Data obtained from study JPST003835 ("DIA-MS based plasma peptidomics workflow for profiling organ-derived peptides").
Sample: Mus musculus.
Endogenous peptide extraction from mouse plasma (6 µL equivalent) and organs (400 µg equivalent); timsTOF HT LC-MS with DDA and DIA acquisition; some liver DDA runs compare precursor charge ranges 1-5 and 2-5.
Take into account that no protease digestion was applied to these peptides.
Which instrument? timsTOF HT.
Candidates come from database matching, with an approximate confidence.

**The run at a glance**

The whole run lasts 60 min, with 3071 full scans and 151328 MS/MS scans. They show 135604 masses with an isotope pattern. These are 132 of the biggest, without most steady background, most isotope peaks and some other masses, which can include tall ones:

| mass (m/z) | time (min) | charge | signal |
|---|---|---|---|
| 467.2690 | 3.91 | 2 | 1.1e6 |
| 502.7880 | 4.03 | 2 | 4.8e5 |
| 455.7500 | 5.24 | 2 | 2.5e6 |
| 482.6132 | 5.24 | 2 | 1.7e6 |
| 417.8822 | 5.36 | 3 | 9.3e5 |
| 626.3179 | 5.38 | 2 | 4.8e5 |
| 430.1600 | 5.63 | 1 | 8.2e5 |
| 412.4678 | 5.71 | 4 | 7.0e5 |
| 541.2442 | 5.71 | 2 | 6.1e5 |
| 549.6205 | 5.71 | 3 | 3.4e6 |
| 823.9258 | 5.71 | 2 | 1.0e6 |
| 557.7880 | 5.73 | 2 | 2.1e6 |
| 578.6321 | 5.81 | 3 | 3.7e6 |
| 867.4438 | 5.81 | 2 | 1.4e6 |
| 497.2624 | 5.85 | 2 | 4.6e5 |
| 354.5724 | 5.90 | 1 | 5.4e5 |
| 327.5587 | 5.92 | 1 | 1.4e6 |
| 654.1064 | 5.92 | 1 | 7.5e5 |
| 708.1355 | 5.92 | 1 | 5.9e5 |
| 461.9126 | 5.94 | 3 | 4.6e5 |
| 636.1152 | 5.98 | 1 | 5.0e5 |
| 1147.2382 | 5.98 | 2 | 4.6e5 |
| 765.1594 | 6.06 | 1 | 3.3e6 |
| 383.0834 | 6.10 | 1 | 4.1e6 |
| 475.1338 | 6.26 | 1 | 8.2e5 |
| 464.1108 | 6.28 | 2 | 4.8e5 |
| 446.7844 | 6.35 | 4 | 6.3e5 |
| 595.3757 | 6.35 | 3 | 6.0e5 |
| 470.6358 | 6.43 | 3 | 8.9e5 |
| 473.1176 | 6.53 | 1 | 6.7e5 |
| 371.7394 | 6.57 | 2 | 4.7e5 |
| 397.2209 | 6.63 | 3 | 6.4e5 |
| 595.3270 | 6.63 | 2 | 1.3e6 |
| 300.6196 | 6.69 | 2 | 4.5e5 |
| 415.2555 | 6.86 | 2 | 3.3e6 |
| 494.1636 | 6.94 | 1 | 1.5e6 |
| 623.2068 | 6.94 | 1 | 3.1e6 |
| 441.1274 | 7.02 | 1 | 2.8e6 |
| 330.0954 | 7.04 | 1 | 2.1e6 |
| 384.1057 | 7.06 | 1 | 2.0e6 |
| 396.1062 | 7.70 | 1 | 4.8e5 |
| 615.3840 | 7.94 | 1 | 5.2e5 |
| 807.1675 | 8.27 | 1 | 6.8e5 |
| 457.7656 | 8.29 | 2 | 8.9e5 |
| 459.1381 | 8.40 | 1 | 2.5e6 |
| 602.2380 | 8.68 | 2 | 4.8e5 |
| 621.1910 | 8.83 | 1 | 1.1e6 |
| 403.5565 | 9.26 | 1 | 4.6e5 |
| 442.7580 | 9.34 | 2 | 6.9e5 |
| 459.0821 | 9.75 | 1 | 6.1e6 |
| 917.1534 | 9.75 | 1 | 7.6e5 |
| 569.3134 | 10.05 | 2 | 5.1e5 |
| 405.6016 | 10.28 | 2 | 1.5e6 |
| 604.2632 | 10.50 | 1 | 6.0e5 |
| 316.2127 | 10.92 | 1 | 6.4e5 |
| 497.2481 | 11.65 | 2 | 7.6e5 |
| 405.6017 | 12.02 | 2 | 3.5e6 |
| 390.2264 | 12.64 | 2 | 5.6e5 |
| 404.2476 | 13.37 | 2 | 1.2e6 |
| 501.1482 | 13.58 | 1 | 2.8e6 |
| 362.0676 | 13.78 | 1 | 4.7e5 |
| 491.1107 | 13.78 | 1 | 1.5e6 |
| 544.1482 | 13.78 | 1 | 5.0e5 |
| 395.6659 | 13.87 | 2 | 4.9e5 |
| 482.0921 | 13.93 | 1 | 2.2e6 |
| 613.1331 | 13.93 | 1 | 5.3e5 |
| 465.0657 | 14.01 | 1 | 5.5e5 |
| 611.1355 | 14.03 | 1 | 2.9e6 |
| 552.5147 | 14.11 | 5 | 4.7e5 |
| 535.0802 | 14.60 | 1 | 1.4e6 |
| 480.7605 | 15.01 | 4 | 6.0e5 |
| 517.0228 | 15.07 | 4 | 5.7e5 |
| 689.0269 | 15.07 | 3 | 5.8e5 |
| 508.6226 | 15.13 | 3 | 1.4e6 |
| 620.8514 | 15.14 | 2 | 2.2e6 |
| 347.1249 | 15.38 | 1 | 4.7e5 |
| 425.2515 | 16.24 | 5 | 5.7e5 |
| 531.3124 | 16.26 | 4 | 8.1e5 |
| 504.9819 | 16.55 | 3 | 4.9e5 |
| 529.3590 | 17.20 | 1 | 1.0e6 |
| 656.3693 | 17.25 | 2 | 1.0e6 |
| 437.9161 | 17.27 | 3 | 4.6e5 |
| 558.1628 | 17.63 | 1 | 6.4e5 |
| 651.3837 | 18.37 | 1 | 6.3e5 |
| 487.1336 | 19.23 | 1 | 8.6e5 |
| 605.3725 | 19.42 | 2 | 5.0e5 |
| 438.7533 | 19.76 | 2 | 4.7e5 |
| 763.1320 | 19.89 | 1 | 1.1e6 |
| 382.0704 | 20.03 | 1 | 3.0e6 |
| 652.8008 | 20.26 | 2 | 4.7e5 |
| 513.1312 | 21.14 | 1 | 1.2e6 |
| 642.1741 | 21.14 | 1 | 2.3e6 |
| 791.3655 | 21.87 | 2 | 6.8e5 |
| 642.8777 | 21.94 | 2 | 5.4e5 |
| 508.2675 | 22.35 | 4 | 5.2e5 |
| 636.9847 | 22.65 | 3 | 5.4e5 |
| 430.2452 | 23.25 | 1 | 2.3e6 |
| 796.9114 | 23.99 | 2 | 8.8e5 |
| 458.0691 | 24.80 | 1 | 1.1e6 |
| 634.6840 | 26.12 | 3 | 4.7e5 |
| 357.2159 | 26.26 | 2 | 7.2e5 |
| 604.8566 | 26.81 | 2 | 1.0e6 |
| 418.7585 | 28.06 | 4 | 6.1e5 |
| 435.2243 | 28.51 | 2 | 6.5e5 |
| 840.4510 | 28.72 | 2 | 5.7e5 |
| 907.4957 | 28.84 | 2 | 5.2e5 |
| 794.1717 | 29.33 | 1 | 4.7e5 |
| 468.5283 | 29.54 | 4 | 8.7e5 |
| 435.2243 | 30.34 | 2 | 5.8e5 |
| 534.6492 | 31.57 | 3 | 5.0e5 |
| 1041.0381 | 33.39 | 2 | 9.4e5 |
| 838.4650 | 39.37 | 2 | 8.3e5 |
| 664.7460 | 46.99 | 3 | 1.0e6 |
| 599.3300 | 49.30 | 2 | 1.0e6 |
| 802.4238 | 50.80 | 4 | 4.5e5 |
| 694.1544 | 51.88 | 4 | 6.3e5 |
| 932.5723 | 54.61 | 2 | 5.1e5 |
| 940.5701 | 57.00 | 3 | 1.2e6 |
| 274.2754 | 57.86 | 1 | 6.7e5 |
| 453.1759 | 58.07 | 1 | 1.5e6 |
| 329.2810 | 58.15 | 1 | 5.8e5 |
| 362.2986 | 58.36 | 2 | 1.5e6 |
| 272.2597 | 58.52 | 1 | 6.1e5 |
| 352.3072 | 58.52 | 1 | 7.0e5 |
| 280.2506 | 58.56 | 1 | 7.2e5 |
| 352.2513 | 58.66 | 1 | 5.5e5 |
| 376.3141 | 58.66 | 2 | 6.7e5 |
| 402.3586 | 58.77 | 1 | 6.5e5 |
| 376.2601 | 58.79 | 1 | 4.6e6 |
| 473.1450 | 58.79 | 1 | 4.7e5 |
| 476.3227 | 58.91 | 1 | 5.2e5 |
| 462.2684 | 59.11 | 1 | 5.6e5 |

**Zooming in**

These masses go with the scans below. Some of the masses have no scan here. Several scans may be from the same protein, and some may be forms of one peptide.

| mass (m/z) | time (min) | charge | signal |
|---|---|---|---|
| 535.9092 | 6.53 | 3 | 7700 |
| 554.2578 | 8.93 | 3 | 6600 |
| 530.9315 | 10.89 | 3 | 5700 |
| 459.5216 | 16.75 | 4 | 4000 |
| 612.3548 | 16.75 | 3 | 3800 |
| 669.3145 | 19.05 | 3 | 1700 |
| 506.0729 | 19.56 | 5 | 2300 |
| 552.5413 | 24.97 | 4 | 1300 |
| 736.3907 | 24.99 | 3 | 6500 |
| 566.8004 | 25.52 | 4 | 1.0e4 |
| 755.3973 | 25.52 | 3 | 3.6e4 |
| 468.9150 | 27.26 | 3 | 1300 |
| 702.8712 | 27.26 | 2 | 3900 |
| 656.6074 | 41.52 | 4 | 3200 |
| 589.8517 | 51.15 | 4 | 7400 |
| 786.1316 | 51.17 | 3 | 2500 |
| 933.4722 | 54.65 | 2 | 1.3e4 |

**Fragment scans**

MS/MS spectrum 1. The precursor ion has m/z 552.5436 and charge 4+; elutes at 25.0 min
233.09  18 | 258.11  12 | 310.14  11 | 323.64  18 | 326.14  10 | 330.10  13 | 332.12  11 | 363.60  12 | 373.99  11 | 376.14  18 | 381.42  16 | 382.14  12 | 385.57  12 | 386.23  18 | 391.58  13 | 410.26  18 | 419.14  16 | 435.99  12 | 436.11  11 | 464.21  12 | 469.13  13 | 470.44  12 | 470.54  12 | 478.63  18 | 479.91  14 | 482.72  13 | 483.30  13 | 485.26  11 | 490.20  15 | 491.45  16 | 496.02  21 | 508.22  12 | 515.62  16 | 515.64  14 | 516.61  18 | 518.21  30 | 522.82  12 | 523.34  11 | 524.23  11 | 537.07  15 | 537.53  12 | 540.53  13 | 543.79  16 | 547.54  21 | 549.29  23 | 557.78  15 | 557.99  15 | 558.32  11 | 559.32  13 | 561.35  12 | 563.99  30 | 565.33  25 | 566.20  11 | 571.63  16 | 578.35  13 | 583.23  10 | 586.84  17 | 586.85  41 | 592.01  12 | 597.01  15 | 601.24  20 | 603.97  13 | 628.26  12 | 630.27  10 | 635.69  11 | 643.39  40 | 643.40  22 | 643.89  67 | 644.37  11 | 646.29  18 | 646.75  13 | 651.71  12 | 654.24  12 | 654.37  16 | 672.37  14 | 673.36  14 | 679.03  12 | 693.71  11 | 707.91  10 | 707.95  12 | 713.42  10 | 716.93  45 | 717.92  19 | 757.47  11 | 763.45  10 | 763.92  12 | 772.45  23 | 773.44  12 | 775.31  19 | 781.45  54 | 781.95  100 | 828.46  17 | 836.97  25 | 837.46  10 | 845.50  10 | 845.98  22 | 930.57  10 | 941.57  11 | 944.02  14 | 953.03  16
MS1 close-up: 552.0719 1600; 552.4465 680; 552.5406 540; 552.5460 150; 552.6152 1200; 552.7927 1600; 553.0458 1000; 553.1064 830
Putative peptide: SSEDVQEFLEIYRKHKAK - 0.90
Peak identities:
483.30: y4
930.57: y7
586.85: y9^2+
643.39: y10^2+
716.93: y11^2+
781.45: y12^2+
563.99: y13^3+
597.01: y14^3+
518.21: b5
775.31: b7
772.45: y12-H2O^2+
836.97: y13-NH3^2+
944.02: y15-NH3^2+
628.26: b6-H2O
561.35: internal IYRK
781.95: y12^2+ isotope

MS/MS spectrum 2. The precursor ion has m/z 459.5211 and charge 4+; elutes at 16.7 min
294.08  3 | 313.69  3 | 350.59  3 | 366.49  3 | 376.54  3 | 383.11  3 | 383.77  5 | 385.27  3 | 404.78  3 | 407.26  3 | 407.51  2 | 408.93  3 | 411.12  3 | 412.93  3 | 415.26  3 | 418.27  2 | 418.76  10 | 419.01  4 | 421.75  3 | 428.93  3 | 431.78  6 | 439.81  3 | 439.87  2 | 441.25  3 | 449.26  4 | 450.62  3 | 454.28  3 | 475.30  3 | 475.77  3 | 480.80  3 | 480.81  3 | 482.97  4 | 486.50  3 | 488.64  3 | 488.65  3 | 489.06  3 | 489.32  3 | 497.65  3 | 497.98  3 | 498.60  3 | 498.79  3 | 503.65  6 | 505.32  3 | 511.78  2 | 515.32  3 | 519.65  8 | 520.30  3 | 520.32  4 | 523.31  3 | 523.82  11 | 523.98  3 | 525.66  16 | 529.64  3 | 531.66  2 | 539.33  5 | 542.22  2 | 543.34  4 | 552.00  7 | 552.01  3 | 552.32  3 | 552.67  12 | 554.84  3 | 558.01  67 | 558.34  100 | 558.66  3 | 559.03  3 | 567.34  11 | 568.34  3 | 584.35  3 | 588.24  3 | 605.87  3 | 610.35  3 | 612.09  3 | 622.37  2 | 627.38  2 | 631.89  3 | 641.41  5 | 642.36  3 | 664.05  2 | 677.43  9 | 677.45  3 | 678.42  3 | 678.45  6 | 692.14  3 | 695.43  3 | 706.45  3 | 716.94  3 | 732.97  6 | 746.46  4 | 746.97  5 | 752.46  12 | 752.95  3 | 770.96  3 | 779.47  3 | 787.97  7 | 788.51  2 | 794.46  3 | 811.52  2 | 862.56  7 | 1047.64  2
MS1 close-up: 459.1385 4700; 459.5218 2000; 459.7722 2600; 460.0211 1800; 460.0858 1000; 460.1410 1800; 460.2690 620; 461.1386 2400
Putative peptide: YPANKKSPSGKLRLLY - 0.99
Peak identities:
677.43: y5
862.56: y7
431.78: y7^2+
475.30: y8^2+
523.82: y9^2+
567.34: y10^2+
695.43: y12^2+
752.46: y13^2+
787.97: y14^2+
525.66: y14^3+
558.01: y15^3+
418.76: y15^4+
770.96: b14^2+
552.00: b15^3+
788.51: y6-NH3
515.32: y9-NH3^2+
558.34: y10-H2O^2+
622.37: y11-H2O^2+
779.47: y14-NH3^2+
539.33: internal PANKK
419.01: y15^4+ isotope

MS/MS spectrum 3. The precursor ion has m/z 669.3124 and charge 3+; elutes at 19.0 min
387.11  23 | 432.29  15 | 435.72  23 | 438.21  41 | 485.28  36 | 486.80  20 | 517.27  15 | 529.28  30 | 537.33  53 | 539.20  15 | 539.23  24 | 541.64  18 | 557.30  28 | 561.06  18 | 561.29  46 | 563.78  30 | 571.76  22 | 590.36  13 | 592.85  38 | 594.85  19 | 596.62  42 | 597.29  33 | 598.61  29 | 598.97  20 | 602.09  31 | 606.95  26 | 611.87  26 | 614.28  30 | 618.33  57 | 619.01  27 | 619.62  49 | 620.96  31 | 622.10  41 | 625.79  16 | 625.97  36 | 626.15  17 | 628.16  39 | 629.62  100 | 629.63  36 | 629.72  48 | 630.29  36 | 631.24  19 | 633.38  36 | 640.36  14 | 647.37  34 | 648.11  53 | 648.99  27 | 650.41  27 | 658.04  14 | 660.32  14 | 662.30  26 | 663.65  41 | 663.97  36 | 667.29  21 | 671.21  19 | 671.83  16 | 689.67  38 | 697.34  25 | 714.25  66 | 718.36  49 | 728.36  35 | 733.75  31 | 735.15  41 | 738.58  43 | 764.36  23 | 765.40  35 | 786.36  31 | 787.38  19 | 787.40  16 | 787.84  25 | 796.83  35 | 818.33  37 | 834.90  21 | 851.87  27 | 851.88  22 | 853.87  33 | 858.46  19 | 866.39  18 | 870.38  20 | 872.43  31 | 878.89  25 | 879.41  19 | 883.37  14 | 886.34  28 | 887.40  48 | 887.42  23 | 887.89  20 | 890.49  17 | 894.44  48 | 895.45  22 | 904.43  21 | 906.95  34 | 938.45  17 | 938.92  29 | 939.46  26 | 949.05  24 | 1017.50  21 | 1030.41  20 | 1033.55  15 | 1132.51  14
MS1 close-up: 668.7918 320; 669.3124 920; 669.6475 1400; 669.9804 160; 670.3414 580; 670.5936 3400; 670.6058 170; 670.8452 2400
Putative peptide: MSSGAHGEEGSARMWKALT - 0.90
Peak identities:
432.29: y4
718.36: y13^2+
894.44: y17^2+
886.34: b9
1030.41: b11
787.84: b15^2+
851.88: b16^2+
887.40: b17^2+
878.89: b17-NH3^2+
663.65: parent-NH3^3+

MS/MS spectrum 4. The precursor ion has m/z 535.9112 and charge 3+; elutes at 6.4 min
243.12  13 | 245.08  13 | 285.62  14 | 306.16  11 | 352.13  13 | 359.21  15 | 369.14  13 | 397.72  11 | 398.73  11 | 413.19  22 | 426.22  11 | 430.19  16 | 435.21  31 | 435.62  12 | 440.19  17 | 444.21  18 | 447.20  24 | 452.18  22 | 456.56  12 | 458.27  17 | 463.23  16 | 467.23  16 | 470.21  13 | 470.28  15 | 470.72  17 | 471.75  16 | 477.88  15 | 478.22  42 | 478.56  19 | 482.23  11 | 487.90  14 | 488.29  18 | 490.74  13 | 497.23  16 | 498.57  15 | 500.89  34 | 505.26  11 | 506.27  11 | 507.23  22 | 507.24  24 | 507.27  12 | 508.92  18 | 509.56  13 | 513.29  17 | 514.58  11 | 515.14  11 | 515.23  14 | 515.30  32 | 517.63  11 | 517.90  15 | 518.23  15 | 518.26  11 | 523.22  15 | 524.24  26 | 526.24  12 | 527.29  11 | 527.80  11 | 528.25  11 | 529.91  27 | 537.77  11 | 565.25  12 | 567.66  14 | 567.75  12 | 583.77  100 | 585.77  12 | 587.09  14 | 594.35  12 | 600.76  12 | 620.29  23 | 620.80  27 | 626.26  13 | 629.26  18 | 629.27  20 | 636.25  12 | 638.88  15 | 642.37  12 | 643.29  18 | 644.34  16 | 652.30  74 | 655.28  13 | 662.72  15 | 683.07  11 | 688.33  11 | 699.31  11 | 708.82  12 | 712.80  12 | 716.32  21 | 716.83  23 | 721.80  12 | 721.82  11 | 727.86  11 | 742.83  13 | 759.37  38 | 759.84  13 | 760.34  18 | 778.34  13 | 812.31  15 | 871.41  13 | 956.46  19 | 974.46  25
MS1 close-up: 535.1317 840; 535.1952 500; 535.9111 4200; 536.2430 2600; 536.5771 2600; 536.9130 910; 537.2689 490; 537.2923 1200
Putative peptide: SSGAHGEEGSARM[+15.9949]WK - 0.98
Peak identities:
426.22: y7^2+
490.74: y8^2+
583.77: y10^2+
652.30: y11^2+
716.32: y13^2+
759.84: y14^2+
440.19: b5
626.26: b7
812.31: b9
643.29: y11-H2O^2+
721.80: b14-NH3^2+
514.58: parent-CH4SO^3+
529.91: parent-H2O^3+
760.34: y14^2+ isotope

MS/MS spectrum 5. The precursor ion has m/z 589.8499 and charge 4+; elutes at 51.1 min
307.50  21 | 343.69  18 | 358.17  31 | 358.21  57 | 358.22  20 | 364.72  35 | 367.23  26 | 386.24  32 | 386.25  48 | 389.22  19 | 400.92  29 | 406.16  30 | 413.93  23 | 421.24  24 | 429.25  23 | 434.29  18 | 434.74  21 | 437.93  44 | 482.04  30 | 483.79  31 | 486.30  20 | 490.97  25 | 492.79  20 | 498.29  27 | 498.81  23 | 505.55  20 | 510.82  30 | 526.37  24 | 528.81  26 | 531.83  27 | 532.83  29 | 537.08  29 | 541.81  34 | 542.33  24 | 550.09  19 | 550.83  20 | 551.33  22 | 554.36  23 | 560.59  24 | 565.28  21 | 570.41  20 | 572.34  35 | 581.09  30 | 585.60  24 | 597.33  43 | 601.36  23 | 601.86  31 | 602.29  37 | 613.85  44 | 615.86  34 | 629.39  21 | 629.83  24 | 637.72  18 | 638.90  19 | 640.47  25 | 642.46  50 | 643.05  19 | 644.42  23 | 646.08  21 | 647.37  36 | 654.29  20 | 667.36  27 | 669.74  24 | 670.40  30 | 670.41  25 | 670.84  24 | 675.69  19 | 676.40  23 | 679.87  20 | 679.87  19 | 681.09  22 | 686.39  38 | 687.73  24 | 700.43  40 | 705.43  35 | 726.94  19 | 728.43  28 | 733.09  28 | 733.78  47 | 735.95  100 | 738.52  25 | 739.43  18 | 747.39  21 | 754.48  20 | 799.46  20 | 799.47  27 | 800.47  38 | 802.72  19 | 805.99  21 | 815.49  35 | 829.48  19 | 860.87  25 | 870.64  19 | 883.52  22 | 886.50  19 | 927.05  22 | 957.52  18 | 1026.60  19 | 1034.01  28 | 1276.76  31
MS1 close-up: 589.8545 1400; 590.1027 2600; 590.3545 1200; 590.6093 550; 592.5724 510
Putative peptide: SAKAKELASPVFEEVKKLVGIL - 0.90
Peak identities:
642.46: y6
735.95: y13^2+
490.97: y13^3+
358.21: b4
486.30: b5
728.43: b7
364.72: b7^2+
799.46: b8
886.50: b9
541.81: b11^2+
679.87: b13^2+
726.94: y13-H2O^2+
805.99: y15-H2O^2+
927.05: y17-H2O^2+
1026.60: y19-H2O^2+
597.33: b6-H2O
434.74: b9-H2O^2+
585.60: parent-NH3^4+
406.16: internal FEE

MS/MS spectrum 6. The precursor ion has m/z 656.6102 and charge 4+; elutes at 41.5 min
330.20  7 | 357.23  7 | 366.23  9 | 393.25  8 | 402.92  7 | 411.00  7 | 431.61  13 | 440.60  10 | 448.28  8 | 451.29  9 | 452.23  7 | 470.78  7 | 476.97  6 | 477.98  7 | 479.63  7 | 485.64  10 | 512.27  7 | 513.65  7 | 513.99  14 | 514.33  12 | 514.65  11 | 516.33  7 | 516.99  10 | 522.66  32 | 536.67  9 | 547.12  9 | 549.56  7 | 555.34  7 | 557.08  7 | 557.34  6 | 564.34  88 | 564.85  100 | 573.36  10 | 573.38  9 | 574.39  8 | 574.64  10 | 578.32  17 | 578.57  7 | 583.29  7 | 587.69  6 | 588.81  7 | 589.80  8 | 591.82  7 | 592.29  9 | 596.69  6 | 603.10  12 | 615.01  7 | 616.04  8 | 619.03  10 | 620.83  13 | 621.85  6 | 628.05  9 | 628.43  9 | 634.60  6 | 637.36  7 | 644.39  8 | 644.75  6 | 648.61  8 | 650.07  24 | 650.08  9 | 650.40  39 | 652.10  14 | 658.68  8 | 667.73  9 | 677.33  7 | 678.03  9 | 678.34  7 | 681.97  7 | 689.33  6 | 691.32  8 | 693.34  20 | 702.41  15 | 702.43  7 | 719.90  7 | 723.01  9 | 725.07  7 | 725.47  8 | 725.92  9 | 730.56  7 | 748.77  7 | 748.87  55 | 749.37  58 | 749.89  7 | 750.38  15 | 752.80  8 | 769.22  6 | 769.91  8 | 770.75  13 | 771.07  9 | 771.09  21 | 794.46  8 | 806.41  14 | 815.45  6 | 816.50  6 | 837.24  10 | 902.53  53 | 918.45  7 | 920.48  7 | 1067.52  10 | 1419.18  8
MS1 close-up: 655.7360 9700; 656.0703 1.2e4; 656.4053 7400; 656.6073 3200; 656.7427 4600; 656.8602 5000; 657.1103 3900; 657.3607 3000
Putative peptide: [+42.0106]-TAVHAGNINFKWDPKSLEIRTLA - 0.99
Peak identities:
573.38: y5
702.41: y6
902.53: y8
564.34: y10^2+
621.85: y11^2+
725.07: y19^3+
770.75: y20^3+
578.32: y20^4+
693.34: b7
806.41: b8
920.48: b9
1067.52: b10
748.87: b13^2+
574.64: b15^3+
555.34: y10-H2O^2+
589.80: b11-NH3^2+
652.10: parent-H2O^4+
564.85: y10^2+ isotope
749.37: b13^2+ isotope
771.09: y20^3+ isotope

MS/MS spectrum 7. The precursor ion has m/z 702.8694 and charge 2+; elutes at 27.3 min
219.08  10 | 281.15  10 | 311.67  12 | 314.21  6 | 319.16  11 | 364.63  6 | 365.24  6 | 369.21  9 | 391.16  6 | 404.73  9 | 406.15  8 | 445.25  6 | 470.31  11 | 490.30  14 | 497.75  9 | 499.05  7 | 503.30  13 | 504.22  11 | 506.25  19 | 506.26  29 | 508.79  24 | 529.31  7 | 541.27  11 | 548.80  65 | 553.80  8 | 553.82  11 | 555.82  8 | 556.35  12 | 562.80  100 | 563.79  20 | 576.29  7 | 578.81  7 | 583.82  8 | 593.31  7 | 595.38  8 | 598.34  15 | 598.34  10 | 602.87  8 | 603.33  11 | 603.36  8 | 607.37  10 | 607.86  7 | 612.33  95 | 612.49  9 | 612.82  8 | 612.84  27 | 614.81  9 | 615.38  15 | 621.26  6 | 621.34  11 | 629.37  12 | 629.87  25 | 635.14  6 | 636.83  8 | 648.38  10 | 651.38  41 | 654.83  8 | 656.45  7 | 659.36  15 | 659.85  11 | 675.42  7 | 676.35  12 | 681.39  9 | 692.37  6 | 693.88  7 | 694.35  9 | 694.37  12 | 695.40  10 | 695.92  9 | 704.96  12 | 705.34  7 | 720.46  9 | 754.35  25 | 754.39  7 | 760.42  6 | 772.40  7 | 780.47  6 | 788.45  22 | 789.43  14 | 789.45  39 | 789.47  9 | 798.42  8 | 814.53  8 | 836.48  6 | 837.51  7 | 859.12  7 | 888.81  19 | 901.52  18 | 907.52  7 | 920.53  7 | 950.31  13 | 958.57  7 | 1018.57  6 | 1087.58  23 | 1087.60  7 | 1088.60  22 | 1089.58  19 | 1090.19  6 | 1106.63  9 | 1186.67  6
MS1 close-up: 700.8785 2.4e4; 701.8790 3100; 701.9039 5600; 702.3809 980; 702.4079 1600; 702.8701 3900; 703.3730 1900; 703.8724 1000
Putative peptide: SMVADIHRTLVY - 0.99
Peak identities:
281.15: y2
651.38: y5
788.45: y6
901.52: y7
508.79: y8^2+
1087.60: y9
1186.67: y10
659.36: y11^2+
219.08: b2
504.22: b5
754.35: b7
506.26: b9^2+
562.80: b10^2+
612.33: b11^2+
497.75: b9-NH3^2+
553.80: b10-H2O^2+
603.33: b11-H2O^2+
694.35: parent-NH3^2+
314.21: internal TLV
470.31: internal RTLV

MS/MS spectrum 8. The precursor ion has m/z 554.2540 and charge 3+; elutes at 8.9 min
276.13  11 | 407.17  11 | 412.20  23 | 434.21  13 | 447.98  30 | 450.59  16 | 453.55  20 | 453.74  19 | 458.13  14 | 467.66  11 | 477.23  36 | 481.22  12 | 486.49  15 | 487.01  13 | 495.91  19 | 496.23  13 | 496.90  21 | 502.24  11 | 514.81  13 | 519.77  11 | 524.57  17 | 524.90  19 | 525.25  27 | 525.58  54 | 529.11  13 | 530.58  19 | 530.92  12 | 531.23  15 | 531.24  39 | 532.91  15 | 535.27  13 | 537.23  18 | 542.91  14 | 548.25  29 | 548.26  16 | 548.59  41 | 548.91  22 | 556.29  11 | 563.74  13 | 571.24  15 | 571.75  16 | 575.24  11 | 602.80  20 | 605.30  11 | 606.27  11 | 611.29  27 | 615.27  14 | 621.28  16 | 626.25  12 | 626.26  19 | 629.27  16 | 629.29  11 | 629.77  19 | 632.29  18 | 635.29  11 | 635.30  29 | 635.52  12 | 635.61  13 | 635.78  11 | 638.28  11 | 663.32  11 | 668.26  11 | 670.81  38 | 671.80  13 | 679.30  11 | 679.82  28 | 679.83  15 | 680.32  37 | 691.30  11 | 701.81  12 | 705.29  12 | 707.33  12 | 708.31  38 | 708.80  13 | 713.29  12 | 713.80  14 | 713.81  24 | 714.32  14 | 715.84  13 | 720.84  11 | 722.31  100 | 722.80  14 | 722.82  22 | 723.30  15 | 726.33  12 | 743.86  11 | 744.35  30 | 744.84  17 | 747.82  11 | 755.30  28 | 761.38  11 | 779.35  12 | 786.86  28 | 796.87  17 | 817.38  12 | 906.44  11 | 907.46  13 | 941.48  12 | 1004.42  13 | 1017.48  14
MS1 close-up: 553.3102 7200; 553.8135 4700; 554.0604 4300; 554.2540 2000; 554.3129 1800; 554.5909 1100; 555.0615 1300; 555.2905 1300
Compared with scan 4, this peptide measures about 55.03 Da heavier. The peaks in common include scan 4's b7. Moved by the same mass, divided by the ion's charge: that scan's y7^2+ to 453.74 (y8^2+ here), y10^2+ to 611.29 (y11^2+ here), y11^2+ to 679.82 (y12^2+ here).
Putative peptide: SSGAHGEEGSARMWKA - 0.99
Peak identities:
535.27: y4
453.74: y8^2+
611.29: y11^2+
679.82: y12^2+
477.23: y13^3+
743.86: y14^2+
496.23: y14^3+
525.25: y15^3+
626.25: b7
755.30: b8
563.74: b12^2+
629.27: b13^2+
722.31: b14^2+
1017.48: y9-H2O
670.81: y12-H2O^2+
713.29: b14-H2O^2+
713.80: b14-NH3^2+
548.25: parent-H2O^3+
548.59: parent-NH3^3+
629.77: b13^2+ isotope
680.32: y12^2+ isotope

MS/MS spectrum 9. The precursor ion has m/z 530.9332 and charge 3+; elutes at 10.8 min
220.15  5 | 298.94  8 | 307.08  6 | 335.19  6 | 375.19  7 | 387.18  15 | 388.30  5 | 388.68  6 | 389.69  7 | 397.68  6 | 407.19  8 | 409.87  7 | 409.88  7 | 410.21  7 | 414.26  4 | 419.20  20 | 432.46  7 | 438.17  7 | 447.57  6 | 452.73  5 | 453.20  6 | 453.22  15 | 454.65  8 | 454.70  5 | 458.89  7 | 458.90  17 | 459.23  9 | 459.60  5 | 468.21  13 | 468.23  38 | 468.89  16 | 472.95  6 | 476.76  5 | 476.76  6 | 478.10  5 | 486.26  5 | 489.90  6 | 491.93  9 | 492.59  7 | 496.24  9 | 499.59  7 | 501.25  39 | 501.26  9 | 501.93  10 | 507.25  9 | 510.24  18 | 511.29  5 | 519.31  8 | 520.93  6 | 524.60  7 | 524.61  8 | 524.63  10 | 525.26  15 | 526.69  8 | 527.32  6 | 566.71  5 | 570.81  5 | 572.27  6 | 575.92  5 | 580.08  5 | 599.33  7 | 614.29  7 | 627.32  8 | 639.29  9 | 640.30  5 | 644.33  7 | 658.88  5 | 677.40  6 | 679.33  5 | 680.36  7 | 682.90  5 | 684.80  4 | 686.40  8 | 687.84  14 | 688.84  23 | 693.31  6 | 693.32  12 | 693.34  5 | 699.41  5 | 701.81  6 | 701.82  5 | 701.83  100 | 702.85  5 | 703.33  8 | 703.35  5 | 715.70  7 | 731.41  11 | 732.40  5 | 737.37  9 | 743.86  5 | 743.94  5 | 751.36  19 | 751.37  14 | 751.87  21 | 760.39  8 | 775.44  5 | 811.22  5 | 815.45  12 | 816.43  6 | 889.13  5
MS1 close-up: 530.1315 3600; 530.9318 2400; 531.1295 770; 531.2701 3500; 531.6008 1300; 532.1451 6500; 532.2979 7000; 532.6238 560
Putative peptide: SRHEEHERPPFVA - 0.99
Peak identities:
686.40: y6
476.76: y8^2+
510.24: b4
639.29: b5
388.68: b6^2+
453.20: b7^2+
701.83: b11^2+
751.36: b12^2+
335.19: y6-NH3^2+
743.86: y12-NH3^2+
693.32: b11-NH3^2+
525.26: parent-NH3^3+

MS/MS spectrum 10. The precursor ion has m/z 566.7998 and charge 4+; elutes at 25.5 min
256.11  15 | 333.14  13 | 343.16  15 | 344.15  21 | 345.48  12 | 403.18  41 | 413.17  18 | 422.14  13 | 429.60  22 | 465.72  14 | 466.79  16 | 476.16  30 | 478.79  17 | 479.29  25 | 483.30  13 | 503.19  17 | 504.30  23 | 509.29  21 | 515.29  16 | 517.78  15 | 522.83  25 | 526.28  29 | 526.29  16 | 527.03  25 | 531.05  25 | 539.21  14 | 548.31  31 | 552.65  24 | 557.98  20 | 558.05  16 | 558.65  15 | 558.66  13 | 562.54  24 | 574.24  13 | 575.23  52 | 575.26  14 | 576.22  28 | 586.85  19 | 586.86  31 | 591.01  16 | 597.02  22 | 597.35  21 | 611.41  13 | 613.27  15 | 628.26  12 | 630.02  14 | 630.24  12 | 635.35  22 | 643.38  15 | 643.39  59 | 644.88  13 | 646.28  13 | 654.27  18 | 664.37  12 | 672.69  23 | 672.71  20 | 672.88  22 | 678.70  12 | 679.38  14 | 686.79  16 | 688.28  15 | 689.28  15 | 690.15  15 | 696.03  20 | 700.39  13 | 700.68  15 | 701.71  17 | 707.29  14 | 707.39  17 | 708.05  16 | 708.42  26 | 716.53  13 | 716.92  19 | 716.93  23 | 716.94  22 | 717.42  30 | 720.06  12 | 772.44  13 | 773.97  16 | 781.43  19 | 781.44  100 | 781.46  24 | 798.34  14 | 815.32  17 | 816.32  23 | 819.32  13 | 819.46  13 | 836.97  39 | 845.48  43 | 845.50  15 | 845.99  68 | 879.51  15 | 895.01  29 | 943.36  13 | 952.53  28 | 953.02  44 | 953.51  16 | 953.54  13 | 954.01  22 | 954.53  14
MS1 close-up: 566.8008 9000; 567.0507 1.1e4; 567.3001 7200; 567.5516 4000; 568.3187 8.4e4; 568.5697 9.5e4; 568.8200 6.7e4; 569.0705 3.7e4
Compared with scan 1, the neutral mass is about 57.02 Da heavier. The peaks in common include that scan's y4, y9^2+, y10^2+, y11^2+ and y12^2+. Shifted by that mass: that scan's b5 to 575.23 (b6 here).
Putative peptide: GSSEDVQEFLEIYRKHKAK - 0.99
Peak identities:
483.30: y4
611.41: y5
586.85: y9^2+
643.39: y10^2+
716.93: y11^2+
781.44: y12^2+
845.48: y13^2+
895.01: y14^2+
952.53: y15^2+
635.35: y15^3+
707.39: y17^3+
476.16: b5
575.23: b6
708.42: y11-NH3^2+
772.44: y12-H2O^2+
836.97: y13-NH3^2+
815.32: b8-NH3
562.54: parent-NH3^4+
343.16: internal DVQ
717.42: y11^2+ isotope
953.02: y15^2+ isotope

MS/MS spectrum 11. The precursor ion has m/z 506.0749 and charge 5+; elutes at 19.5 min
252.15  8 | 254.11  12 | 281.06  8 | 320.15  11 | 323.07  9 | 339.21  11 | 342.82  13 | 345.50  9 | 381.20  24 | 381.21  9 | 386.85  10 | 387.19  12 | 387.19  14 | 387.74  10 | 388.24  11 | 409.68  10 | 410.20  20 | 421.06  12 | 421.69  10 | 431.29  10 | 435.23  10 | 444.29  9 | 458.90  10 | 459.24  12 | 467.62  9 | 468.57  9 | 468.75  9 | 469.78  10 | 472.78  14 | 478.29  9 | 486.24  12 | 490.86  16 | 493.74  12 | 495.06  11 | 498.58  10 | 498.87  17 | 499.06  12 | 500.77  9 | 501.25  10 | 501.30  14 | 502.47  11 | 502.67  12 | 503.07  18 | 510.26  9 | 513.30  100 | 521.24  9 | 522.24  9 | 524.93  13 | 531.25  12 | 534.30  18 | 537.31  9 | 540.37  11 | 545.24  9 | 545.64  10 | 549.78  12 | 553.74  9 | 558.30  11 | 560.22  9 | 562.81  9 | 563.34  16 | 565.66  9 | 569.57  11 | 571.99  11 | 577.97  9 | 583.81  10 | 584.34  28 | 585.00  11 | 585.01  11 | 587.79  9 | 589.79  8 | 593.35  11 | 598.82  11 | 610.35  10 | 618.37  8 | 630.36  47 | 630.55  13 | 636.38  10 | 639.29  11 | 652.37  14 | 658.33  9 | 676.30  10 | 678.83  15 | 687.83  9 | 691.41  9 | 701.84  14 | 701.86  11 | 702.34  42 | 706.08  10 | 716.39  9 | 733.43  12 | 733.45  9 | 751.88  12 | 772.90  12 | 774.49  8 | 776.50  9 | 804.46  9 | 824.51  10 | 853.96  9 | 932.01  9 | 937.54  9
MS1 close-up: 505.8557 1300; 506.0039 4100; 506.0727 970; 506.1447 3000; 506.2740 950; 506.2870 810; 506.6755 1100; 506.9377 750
Putative peptide: SRHEEHERPPFVAYPHLRIR - 0.90
Peak identities:
513.30: y8^2+
636.38: y10^2+
733.43: y12^2+
584.34: y14^3+
381.20: b3
639.29: b5
320.15: b5^2+
531.25: b8^2+
386.85: b9^3+
701.84: b11^2+
501.25: b12^3+
524.93: b13^3+
540.37: y4-NH3
339.21: y5-NH3^2+
774.49: y6-NH3
387.74: y6-NH3^2+
937.54: y7-NH3
522.24: b8-H2O^2+
502.47: parent-H2O^5+
502.67: parent-NH3^5+
387.19: b9^3+ isotope

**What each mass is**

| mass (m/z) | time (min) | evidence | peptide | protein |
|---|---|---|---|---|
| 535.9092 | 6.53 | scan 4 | SSGAHGEEGSARM[+15.9949]WK | Cox6a1 |
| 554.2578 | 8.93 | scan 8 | SSGAHGEEGSARMWKA | Cox6a1 |
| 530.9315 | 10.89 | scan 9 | SRHEEHERPPFVA | Cox6a1 |
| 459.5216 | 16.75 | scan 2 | YPANKKSPSGKLRLLY | Fbp1 |
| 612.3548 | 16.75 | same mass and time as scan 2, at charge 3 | YPANKKSPSGKLRLLY | Fbp1 |
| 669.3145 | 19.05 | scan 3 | MSSGAHGEEGSARMWKALT | Cox6a1 |
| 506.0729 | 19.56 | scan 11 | SRHEEHERPPFVAYPHLRIR | Cox6a1 |
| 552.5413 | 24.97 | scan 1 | SSEDVQEFLEIYRKHKAK | Fbp1 |
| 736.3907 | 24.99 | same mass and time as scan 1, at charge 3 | SSEDVQEFLEIYRKHKAK | Fbp1 |
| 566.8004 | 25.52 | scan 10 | GSSEDVQEFLEIYRKHKAK | Fbp1 |
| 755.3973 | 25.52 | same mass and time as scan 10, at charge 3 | GSSEDVQEFLEIYRKHKAK | Fbp1 |
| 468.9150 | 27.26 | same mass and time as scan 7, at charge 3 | SMVADIHRTLVY | Fbp1 |
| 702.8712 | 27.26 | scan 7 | SMVADIHRTLVY | Fbp1 |
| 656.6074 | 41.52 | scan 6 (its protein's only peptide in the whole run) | [+42.0106]-TAVHAGNINFKWDPKSLEIRTLA | Ctnna1 (rests on one peptide) |
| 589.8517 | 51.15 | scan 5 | SAKAKELASPVFEEVKKLVGIL | Wars2 |
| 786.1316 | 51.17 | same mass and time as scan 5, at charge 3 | SAKAKELASPVFEEVKKLVGIL | Wars2 |
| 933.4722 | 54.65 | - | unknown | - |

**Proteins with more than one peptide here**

- Scans 1, 2, 7 and 10: 4 peptides of Fructose-1,6-bisphosphatase 1 (Fbp1, Q9QXD6). These scans cover residues 248-259, 265-280 and 320-338 of its 338 residues.
- Scans 3, 4, 8, 9 and 11: 5 peptides of Cytochrome c oxidase subunit 6A1, mitochondrial (Cox6a1, P43024). These scans cover residues 26-44 and 63-82 of its 111 residues.